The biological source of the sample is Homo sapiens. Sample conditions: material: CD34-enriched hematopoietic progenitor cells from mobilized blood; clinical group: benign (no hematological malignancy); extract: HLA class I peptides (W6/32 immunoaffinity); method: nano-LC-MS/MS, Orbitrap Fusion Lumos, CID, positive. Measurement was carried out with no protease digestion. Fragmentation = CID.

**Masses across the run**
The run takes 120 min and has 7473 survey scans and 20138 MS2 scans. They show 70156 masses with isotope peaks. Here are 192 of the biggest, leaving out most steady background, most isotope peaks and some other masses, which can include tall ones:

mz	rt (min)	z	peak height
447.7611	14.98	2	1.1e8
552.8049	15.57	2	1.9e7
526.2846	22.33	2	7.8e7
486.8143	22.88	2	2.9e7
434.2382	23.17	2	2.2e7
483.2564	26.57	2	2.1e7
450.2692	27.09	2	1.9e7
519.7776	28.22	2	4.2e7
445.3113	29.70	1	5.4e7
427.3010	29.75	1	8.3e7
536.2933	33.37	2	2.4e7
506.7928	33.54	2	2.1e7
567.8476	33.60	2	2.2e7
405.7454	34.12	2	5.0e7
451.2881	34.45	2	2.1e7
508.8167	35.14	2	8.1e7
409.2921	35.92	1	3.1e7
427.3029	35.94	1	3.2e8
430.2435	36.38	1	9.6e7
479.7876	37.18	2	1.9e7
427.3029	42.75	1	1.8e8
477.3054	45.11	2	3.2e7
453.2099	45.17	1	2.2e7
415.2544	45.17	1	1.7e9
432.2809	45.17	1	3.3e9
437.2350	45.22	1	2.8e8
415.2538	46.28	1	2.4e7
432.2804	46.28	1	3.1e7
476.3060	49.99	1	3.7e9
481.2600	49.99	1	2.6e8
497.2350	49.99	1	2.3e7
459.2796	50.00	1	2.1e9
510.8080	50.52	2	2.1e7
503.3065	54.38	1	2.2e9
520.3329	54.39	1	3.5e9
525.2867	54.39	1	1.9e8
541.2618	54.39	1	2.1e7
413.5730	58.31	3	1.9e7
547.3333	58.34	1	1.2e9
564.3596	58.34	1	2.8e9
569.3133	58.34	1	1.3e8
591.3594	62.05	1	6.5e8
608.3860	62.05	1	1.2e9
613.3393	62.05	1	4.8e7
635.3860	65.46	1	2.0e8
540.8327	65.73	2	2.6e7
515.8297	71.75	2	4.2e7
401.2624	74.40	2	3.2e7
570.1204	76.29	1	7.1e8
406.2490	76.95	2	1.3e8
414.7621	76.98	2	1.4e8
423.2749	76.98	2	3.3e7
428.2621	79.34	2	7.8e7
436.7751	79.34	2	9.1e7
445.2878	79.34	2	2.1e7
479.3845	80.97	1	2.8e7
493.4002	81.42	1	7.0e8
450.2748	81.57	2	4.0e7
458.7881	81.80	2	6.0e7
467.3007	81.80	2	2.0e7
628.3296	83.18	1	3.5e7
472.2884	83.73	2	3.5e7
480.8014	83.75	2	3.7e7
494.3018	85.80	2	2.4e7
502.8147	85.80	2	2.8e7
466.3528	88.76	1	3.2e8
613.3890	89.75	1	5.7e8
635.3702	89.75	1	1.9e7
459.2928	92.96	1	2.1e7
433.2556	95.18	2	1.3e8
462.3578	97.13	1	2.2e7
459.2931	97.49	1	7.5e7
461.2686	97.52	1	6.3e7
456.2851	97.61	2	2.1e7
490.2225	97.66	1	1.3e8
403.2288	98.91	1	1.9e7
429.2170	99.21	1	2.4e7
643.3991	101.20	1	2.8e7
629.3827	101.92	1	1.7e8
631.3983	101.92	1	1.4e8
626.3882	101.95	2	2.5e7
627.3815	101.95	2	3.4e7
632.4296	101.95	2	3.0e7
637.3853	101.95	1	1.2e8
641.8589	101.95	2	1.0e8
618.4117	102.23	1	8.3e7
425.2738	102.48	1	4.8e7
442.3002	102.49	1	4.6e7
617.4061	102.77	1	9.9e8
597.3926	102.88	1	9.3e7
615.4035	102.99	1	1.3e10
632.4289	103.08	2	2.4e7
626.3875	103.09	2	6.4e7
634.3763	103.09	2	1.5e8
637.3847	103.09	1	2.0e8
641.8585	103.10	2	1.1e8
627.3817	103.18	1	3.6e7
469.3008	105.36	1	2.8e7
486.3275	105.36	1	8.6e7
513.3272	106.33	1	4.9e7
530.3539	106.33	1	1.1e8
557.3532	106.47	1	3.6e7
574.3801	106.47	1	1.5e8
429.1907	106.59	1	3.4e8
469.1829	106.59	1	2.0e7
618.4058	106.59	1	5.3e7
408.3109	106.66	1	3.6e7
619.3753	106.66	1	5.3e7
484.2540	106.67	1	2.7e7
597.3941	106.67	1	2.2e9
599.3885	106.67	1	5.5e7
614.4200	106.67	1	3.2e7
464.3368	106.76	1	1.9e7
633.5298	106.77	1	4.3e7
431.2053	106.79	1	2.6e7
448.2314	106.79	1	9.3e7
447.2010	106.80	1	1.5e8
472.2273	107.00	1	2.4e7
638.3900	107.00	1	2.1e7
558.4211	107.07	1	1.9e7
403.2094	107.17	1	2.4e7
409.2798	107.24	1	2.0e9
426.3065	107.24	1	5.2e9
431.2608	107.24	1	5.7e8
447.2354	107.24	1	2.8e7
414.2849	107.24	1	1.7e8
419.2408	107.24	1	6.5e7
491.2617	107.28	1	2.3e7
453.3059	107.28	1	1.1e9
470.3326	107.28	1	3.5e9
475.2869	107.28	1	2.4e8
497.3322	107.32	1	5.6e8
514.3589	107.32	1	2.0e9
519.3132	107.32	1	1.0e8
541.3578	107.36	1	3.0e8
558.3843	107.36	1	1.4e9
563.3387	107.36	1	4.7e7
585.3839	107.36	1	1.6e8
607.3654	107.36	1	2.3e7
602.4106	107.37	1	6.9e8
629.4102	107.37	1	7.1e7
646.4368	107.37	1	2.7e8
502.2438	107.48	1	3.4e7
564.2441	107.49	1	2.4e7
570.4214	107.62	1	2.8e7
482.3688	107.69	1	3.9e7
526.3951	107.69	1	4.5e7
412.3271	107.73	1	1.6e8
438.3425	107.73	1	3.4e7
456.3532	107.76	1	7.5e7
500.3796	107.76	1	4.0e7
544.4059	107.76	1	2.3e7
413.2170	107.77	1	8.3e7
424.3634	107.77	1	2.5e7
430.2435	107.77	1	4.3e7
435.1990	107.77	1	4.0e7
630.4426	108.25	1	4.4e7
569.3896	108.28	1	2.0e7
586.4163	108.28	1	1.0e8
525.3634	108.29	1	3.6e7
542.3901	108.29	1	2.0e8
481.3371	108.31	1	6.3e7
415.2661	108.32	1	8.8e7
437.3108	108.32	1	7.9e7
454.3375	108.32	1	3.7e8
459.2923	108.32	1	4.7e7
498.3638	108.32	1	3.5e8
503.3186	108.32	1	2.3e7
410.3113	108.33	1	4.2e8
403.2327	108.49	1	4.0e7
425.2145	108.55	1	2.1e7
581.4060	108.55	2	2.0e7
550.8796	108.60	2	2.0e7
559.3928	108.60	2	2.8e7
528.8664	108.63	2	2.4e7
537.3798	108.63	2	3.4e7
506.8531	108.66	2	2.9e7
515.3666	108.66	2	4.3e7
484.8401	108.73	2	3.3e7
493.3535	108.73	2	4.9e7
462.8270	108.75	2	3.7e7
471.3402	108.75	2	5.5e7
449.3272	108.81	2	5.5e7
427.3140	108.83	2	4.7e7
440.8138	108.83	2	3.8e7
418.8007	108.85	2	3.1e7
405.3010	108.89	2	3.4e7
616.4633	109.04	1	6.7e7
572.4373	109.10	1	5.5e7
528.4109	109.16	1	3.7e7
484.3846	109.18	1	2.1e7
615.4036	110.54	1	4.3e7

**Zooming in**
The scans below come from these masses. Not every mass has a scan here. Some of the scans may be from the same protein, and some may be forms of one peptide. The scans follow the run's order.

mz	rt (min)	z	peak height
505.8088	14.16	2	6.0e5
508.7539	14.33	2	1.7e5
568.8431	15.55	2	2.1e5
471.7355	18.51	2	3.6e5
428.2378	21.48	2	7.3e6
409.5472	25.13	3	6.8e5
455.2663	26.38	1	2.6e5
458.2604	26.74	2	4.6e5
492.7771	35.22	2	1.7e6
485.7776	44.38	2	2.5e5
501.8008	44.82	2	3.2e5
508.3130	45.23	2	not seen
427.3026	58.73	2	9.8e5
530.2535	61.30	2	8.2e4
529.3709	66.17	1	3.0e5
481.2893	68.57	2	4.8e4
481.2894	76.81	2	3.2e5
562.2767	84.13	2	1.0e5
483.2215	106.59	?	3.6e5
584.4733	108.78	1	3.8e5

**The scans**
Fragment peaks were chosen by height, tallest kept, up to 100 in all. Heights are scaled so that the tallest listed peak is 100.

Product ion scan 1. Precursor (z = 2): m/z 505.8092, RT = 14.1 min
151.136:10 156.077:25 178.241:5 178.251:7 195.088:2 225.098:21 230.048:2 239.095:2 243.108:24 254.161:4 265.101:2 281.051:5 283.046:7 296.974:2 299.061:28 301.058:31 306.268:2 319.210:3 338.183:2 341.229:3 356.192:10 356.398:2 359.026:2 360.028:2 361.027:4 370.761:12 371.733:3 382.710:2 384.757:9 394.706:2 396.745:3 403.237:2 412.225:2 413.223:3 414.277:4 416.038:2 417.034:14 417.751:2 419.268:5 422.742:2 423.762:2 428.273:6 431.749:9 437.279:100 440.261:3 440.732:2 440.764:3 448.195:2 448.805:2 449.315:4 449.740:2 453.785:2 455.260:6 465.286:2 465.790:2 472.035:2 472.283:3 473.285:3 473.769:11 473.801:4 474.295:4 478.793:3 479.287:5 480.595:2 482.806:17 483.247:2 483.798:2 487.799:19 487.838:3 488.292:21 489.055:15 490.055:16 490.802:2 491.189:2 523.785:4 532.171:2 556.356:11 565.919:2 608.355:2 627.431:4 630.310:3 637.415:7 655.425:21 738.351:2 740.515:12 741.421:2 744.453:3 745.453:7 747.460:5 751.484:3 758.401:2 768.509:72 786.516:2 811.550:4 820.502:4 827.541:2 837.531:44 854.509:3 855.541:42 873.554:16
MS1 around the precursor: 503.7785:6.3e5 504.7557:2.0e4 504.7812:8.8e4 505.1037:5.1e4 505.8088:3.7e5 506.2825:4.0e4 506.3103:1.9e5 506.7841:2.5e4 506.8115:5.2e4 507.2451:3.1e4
Fragment ions:
y1	156.077
y2	243.108
y3	356.192
y4	455.260
y7	741.421
y8	854.509
b3	341.229
b5	556.356
b6	655.425
b7	768.509
b7^2	384.757
b8	855.541
b8^2	428.273
y2-H2O	225.098
y3-H2O	338.183
b6-H2O	637.415
b6-H2O^2	319.210
b7-NH3	751.484
b8-H2O	837.531
b8-H2O^2	419.268
a6	627.431
a7	740.515
a8	827.541
Assignment: RLASKVISH
Est. probability: 0.99
Other candidates: none in contention
From: tRNA (32-2'-O)-methyltransferase regulator THADA (THADA, Q6YHU6)

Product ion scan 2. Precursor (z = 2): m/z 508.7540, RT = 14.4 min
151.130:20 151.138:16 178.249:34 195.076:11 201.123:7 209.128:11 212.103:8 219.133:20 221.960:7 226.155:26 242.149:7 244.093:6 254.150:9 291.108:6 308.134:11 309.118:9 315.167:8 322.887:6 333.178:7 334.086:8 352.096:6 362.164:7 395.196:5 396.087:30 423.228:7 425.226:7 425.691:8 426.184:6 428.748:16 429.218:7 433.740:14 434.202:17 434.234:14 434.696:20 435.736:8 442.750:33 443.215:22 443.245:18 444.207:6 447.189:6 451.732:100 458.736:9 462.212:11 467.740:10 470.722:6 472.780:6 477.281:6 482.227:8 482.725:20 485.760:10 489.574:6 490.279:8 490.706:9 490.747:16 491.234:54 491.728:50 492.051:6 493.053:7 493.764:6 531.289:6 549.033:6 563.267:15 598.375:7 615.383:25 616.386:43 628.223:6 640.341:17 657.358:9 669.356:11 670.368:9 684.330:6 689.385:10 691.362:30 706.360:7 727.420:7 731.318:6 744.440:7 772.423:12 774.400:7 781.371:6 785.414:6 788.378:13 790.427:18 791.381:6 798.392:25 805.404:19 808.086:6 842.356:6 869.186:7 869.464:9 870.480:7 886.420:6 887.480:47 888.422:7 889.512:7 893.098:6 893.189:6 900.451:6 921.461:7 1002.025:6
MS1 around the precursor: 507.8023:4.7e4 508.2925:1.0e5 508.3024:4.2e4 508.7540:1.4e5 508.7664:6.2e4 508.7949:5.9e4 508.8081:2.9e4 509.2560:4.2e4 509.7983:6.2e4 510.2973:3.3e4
Fragment ions:
y2	219.133
y3	333.178
y5	563.267
y6	691.362
y7	805.404
y8^2	451.732
b2	212.103
b6	684.330
y2-H2O	201.123
y3-H2O	315.167
y4-H2O	444.207
y7-NH3	788.378
b2-NH3	195.076
b3-H2O	308.134
b3-NH3	309.118
b8-H2O^2	434.202
b8-NH3^2	434.696
Assignment: NPNKTENSL
Est. probability: 0.99
Other candidates: none in contention
From: PHD finger protein 3 (PHF3, Q92576)

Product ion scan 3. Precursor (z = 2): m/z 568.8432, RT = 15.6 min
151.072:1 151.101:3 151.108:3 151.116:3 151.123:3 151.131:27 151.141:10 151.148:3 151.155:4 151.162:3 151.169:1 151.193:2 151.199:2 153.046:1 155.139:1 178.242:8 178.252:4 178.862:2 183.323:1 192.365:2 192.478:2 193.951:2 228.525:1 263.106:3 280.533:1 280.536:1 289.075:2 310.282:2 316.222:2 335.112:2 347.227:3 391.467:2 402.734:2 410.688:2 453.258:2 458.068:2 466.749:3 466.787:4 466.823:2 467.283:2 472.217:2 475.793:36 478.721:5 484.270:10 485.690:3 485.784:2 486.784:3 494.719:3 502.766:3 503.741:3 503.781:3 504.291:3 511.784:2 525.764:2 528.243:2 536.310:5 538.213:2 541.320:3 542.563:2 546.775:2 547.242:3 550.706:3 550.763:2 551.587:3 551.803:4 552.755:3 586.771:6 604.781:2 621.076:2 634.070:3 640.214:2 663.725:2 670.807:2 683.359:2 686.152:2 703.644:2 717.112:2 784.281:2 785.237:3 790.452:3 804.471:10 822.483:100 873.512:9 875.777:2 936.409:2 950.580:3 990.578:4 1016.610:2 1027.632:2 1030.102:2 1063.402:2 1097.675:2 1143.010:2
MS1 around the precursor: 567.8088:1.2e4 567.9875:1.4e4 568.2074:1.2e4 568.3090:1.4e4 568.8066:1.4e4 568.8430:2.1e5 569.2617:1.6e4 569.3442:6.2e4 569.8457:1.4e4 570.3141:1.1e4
Fragment ions: no ion series assigned
Assignment: unknown

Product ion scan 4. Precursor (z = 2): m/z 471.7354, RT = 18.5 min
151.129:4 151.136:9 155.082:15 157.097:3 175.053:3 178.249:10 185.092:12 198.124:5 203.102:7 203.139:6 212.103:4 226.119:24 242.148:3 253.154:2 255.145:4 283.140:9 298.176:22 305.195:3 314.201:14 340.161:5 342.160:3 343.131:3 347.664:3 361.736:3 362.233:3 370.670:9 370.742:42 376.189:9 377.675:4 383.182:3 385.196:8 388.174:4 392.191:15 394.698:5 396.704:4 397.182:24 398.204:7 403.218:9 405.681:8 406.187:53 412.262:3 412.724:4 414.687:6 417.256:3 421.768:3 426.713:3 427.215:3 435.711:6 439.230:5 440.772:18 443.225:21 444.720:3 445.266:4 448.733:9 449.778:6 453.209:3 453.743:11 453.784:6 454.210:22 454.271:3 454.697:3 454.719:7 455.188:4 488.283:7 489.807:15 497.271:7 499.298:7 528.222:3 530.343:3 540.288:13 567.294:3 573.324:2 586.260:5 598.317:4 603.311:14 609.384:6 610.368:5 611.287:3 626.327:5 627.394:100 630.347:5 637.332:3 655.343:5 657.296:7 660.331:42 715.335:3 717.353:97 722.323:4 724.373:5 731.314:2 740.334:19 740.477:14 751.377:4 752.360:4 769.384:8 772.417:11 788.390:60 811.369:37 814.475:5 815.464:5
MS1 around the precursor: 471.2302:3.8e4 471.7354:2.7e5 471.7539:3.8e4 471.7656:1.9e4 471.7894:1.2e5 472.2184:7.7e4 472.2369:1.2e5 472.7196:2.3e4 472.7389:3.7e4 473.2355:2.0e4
Fragment ions:
y2	203.139
y4	488.283
y5	603.311
y6	660.331
y7	717.353
y8	788.390
y8^2	394.698
y9^2	443.225
b2	155.082
b3	226.119
b4	283.140
b5	340.161
b6	455.188
b7	611.287
b8	740.334
b8^2	370.670
b9	811.369
b9^2	406.187
b8-H2O	722.323
b9-H2O^2	397.182
a3	198.124
a4	255.145
Assignment: GPAGGDREAL
Est. probability: 0.99
Other candidates: none in contention
From: Ribonucleoprotein PTB-binding 1 (RAVER1, Q8IY67)
Apparently also in the isolation window: ACNGTVIEH, 2+, precursor 472.22. Ions: b2 175.053, y3 398.204, y4 497.271, y5 598.317, y6 655.343, y7 769.384

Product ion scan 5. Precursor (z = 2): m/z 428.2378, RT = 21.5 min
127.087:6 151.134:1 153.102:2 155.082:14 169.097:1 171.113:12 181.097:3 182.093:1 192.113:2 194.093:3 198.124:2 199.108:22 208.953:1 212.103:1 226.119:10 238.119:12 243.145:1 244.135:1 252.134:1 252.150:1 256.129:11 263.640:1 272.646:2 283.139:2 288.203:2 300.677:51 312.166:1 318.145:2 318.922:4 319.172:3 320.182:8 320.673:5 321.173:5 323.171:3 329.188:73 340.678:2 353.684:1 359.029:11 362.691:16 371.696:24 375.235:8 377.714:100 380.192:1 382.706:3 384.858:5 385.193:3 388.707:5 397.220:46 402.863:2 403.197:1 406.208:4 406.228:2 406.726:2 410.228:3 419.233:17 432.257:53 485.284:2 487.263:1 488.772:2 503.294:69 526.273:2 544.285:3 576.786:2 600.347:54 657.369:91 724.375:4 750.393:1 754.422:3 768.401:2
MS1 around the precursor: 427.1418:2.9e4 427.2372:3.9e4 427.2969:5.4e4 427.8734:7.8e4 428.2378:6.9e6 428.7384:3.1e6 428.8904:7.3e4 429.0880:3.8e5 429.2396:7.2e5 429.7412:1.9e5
Fragment ions:
y2	288.203
y3	375.235
y4	432.257
y5	503.294
y5^2	252.150
y6	600.347
y6^2	300.677
y7	657.369
y7^2	329.188
y8	754.422
y8^2	377.714
b2	199.108
b3	256.129
b8	724.375
b8^2	362.691
y5-H2O	485.284
y5-H2O^2	243.145
y7-H2O^2	320.182
y7-NH3^2	320.673
b2-H2O	181.097
b3-H2O	238.119
b5-H2O	406.208
b8-H2O^2	353.684
a2	171.113
precursor-H2O^2	419.233
int. PG-CO	127.087
int. PG	155.082
int. PA	169.097
int. GPA	226.119
int. PGP	252.134
int. GPAG	283.139
int. PGPA	323.171
int. PGPAG	380.192
Assignment: TPGPAGSRL
Est. probability: 0.99
Other candidates: none in contention
From: SCAN domain-containing protein 1 (SCAND1, P57086)

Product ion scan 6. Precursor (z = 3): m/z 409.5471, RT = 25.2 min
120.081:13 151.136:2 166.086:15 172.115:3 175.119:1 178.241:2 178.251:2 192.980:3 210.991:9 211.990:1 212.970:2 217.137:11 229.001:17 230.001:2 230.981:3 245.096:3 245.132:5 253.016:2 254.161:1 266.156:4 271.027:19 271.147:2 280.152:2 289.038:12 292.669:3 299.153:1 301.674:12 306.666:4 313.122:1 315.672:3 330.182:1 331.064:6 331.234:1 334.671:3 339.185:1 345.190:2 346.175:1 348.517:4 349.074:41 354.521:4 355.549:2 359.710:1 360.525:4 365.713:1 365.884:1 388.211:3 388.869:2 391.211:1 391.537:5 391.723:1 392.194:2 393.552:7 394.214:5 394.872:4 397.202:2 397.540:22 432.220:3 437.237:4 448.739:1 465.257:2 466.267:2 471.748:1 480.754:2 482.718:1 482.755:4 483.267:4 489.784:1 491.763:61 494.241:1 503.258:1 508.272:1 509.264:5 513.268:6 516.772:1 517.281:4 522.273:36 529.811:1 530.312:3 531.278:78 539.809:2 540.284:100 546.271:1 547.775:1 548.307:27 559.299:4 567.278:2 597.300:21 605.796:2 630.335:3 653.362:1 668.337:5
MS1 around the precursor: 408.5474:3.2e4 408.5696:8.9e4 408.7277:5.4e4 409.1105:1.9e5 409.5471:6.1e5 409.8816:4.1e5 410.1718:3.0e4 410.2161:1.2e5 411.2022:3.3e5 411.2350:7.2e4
Fragment ions:
y1	166.086
y5	597.300
y5^2	299.153
y6	668.337
y6^2	334.671
y10^2	540.284
y10^3	360.525
b2	245.132
b5	559.299
b5^2	280.152
b6	630.335
b6^2	315.672
b8^2	437.237
b9^2	480.754
b10^2	531.278
y9-H2O^2	482.755
b5-H2O^2	271.147
b6-H2O^2	306.666
b9-H2O^2	471.748
b10-H2O^2	522.273
a2	217.137
int. PR	254.161
int. RST	345.190
int. SRST	432.220
int. PRGTA	483.267
Imm-F	120.081
Assignment: FPRGTASRSTF
Est. probability: 0.99
Other candidates: none in contention
From: MAP/microtubule affinity-regulating kinase 3 (MARK3, P27448)

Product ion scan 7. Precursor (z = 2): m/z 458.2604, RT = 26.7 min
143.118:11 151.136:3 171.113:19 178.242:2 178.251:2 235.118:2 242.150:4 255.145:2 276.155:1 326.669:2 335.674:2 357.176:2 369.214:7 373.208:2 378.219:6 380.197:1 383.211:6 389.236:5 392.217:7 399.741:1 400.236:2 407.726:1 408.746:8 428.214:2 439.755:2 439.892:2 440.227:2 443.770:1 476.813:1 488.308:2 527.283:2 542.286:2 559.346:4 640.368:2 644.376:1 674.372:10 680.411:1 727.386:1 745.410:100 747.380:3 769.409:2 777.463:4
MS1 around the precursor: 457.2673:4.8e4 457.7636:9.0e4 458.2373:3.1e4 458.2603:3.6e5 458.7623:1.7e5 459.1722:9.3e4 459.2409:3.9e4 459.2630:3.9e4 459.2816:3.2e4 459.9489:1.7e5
Fragment ions:
y2	276.155
y3	389.236
y4	488.308
y5	559.346
y6	674.372
y7	745.410
y7^2	373.208
b2	171.113
b3	242.150
b4	357.176
b5	428.214
b6	527.283
b7	640.368
b8	769.409
a2	143.118
Assignment: AVADAVIEK
Est. probability: 0.99
Other candidates: none in contention
From: Tryptophan--tRNA ligase, mitochondrial (WARS2, Q9UGM6)

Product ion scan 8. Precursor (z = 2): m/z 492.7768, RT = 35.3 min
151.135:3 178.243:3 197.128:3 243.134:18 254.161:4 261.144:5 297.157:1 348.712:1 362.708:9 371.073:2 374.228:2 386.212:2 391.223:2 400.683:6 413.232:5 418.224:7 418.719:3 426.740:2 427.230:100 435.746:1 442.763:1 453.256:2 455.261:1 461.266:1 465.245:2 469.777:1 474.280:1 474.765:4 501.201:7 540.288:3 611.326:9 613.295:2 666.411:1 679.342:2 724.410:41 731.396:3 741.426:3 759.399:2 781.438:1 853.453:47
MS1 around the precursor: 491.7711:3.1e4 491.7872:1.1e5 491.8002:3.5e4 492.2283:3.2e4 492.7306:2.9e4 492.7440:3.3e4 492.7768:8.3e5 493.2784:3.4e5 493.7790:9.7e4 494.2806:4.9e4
Fragment ions:
y2	261.144
y3	374.228
y7	731.396
b2	254.161
b4	453.256
b5	540.288
b6	611.326
b7	724.410
b7^2	362.708
b8	853.453
b8^2	427.230
y2-H2O	243.134
b6-H2O^2	297.157
b8-H2O^2	418.224
b8-NH3^2	418.719
Assignment: RPQASALEL
Est. probability: 0.99
Other candidates: none in contention
From: Sterol regulatory element-binding protein 1 (SREBF1, P36956)

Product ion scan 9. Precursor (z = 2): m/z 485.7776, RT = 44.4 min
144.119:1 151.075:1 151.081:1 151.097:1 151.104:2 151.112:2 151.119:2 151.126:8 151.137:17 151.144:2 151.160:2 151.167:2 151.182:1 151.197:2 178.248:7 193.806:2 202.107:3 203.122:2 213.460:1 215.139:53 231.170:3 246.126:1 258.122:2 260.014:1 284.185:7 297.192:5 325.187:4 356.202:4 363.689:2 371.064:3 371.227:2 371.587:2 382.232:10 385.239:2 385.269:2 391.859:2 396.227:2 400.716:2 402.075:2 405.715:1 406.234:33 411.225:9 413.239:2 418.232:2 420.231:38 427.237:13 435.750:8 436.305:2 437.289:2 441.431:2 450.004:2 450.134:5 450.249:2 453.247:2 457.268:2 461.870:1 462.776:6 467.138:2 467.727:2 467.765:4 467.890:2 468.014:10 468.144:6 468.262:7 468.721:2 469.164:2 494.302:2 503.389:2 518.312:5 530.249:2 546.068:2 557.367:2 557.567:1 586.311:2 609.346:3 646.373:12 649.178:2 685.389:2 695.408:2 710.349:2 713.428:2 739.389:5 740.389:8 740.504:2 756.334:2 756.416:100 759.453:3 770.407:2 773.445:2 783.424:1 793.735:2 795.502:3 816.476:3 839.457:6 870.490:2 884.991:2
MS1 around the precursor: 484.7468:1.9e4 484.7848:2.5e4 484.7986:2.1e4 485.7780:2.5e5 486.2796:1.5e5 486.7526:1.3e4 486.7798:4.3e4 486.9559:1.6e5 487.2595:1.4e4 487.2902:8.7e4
Fragment ions:
y2	231.170
y4	518.312
y5	646.373
y6	759.453
y7	816.476
y8^2	457.268
b4	325.187
b5	453.247
b6	609.346
b7	740.389
b8	839.457
b8^2	420.231
b8-H2O^2	411.225
a4	297.192
Assignment: GPGLQRMVL
Est. probability: 0.99
Other candidates: none in contention
From: Dynamin-like GTPase OPA1, mitochondrial (OPA1, O60313)

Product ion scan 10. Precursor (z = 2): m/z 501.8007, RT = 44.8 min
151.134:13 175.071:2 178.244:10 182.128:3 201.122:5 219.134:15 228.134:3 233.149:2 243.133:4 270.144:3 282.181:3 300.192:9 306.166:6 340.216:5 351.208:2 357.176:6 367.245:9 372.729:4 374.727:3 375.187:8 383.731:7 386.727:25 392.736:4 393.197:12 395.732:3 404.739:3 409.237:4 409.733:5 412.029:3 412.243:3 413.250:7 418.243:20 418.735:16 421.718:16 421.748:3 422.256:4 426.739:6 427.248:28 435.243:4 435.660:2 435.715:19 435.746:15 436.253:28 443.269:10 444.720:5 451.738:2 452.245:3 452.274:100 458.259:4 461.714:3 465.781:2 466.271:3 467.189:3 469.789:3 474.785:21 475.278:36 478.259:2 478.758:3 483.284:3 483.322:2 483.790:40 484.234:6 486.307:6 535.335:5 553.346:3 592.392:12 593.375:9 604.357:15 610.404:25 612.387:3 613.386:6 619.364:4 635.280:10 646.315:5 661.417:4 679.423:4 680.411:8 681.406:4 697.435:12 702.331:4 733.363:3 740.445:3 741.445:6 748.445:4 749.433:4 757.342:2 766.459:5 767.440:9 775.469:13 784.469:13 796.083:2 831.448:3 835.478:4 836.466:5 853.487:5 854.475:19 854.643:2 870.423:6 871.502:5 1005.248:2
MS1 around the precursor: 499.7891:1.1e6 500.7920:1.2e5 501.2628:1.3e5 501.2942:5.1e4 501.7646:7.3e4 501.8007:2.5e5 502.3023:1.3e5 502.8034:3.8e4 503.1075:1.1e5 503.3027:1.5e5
Fragment ions:
y2	219.134
y3	306.166
y4	393.197
y6	619.364
y7	775.469
b2	228.134
b5	610.404
b6	697.435
b7	784.469
b7^2	392.736
b8	871.502
b8^2	436.253
y2-H2O	201.122
y4-H2O	375.187
b5-H2O	592.392
b5-NH3	593.375
b6-H2O	679.423
b6-NH3	680.411
b6-H2O^2	340.216
b7-H2O	766.459
b7-NH3	767.440
b7-H2O^2	383.731
b8-H2O	853.487
b8-NH3	854.475
b8-H2O^2	427.248
Assignment: QVRLLSSSL
Est. probability: 0.99
Other candidates: none in contention
From: N-alpha-acetyltransferase 30 (NAA30, Q147X3)

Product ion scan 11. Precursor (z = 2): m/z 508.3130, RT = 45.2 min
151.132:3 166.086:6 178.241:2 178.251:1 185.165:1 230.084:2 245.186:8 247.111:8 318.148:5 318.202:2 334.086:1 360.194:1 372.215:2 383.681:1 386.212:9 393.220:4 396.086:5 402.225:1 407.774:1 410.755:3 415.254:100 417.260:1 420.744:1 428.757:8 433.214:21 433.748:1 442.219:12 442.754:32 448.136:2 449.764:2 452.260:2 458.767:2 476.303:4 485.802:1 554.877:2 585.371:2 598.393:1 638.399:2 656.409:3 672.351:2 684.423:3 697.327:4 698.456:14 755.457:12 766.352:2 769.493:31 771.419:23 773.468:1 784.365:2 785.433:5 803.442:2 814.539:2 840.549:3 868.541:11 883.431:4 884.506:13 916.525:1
Fragment ions:
y6	684.423
y7	755.457
y8	868.541
Assignment: FLALPVDLK
Est. probability: 0.45
Other candidates: FIGPVEKLI (0.20)
From: Cadherin-related family member 3 (CDHR3, Q6ZTQ4), if the peptide is right
Apparently also in the isolation window: VM[+15.9949]APRTVLL, 2+, precursor 508.30. Ions: y2 245.186, b2 247.111, b3 318.148, b6 672.351, y6 698.456, y7 769.493, b7 771.419, b8 884.506, y8 916.525

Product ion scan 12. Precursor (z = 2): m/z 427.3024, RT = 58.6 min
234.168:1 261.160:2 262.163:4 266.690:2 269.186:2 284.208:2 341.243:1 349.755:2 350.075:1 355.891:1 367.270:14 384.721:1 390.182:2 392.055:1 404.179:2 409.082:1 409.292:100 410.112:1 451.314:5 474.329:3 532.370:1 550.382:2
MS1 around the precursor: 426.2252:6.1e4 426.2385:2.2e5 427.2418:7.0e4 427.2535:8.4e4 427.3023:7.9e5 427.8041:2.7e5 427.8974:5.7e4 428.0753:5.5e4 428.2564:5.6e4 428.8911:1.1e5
Fragment ions: no ion series assigned
Assignment: none found

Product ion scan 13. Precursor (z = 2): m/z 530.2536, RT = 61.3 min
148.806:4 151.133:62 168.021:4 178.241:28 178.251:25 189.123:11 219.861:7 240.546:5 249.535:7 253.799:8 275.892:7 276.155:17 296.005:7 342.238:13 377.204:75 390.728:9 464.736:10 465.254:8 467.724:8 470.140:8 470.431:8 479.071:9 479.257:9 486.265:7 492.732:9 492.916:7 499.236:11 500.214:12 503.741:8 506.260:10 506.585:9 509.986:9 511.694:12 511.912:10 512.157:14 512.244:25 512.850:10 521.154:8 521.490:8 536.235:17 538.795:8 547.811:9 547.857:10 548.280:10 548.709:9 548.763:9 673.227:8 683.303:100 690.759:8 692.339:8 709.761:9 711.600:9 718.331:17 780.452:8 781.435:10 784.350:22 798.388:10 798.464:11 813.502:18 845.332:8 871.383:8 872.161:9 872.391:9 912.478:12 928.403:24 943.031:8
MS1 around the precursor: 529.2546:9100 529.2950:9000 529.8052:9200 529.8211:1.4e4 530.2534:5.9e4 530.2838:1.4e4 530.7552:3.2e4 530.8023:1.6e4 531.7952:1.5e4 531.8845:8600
Fragment ions:
y2	189.123
y3	276.155
y4	377.204
b5	536.235
b6	683.303
b7	784.350
b8	871.383
b9	928.403
y5-H2O	506.260
b8 M+1	872.391
Assignment: SPTSYFTSGL
Est. probability: 0.99
Other candidates: none in contention
From: Ribonucleoprotein PTB-binding 1 (RAVER1, Q8IY67)

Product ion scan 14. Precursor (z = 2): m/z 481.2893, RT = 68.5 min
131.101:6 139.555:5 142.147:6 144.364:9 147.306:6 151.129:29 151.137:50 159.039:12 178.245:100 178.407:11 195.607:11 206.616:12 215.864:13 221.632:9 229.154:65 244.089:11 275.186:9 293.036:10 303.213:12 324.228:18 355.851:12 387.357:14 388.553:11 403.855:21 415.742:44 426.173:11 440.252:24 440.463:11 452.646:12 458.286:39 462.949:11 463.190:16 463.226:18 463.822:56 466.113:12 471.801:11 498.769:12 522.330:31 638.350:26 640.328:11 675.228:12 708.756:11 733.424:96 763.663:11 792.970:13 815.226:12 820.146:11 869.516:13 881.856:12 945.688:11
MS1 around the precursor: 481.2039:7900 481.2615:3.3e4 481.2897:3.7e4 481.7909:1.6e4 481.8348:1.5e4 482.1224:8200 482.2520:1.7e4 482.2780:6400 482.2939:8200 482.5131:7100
Fragment ions:
y2	229.154
y4	440.252
y6	638.350
b3	324.228
b5	522.330
b7	733.424
Assignment: LPIPTPNPL
Est. probability: 0.90
Other candidates: none in contention
From: Splicing regulatory glutamine/lysine-rich protein 1 (SREK1, Q8WXA9)

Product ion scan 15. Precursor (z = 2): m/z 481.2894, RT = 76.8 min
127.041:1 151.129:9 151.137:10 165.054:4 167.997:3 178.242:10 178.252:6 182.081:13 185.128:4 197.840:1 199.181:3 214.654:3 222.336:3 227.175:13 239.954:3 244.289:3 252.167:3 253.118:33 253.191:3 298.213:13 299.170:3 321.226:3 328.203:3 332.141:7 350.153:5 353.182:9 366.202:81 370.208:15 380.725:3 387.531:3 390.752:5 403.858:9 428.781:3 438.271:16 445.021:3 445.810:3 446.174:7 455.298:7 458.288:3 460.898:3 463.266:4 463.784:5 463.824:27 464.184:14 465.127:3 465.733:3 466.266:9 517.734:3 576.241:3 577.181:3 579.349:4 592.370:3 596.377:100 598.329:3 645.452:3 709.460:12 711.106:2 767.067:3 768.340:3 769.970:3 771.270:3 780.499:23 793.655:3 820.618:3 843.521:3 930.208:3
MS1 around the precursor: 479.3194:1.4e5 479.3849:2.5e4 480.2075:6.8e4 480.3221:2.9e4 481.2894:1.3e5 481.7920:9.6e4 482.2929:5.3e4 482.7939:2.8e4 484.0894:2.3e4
Fragment ions:
y1	182.081
y2	253.118
y3	366.202
y5	592.370
b2	185.128
b3	299.170
b4	370.208
b6	596.377
b7	709.460
b8	780.499
b4-NH3	353.182
b5-NH3	466.266
b6-NH3	579.349
int. LI-CO	199.181
int. LI	227.175
int. ALI	298.213
Assignment: ALNALILAY
Est. probability: 0.99
Other candidates: none in contention
From: Endoplasmic reticulum transmembrane helix translocase (ATP13A1, Q9HD20)

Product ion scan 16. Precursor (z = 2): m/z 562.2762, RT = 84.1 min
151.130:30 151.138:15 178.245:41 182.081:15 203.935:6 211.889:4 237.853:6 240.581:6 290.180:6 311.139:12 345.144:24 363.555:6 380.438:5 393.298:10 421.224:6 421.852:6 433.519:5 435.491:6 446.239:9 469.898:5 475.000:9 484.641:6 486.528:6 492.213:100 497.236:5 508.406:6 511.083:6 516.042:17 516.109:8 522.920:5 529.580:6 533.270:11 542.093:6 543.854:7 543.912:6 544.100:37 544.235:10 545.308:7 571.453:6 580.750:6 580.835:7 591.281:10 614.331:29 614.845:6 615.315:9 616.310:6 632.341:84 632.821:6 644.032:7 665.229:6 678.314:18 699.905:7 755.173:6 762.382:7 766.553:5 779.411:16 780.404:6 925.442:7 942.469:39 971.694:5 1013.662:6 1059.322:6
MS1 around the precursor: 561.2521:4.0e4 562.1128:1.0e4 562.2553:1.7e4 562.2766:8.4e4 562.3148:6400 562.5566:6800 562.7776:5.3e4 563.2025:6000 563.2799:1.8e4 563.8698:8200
Fragment ions:
y1	182.081
y2	345.144
y3	492.213
y4	591.281
y5	678.314
b4	446.239
b5	533.270
b6	632.341
b7	779.411
b8	942.469
b6-H2O	614.331
b6-NH3	615.315
b7-NH3	762.382
b8-NH3	925.442
int. FY	311.139
int. SVFY	497.236
Assignment: ALNFSVFYY
Est. probability: 0.99
Other candidates: none in contention
From: 14-3-3 protein eta (YWHAH, Q04917) (or a close relative)

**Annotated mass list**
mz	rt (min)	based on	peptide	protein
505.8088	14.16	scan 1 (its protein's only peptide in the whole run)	RLASKVISH	THADA (rests on one peptide)
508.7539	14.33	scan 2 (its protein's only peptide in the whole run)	NPNKTENSL	PHF3 (rests on one peptide)
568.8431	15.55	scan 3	unlabelled	-
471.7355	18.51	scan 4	GPAGGDREAL	RAVER1
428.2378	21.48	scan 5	TPGPAGSRL	SCAND1
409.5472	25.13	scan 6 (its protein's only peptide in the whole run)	FPRGTASRSTF	MARK3 (rests on one peptide)
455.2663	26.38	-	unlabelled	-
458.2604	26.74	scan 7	AVADAVIEK	WARS2
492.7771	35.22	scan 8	RPQASALEL	SREBF1
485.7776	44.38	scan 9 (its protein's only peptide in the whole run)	GPGLQRMVL	OPA1 (rests on one peptide)
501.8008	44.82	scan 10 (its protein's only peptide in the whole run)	QVRLLSSSL	NAA30 (rests on one peptide)
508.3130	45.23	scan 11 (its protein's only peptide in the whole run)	FLALPVDLK (only a guess)	CDHR3, if the peptide is right (rests on one peptide)
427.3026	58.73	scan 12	unlabelled	-
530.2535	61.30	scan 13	SPTSYFTSGL	RAVER1
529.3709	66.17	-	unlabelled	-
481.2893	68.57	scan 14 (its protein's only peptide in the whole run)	LPIPTPNPL	SREK1 (rests on one peptide)
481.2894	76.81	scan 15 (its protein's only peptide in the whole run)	ALNALILAY	ATP13A1 (rests on one peptide)
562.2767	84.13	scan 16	ALNFSVFYY	YWHAH (or a close relative)
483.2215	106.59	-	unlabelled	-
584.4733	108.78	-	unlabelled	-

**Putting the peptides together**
- Scans 4 and 13: 2 peptides of Ribonucleoprotein PTB-binding 1 (RAVER1, Q8IY67). These scans cover residues 444-453 and 487-496 of its 606 residues.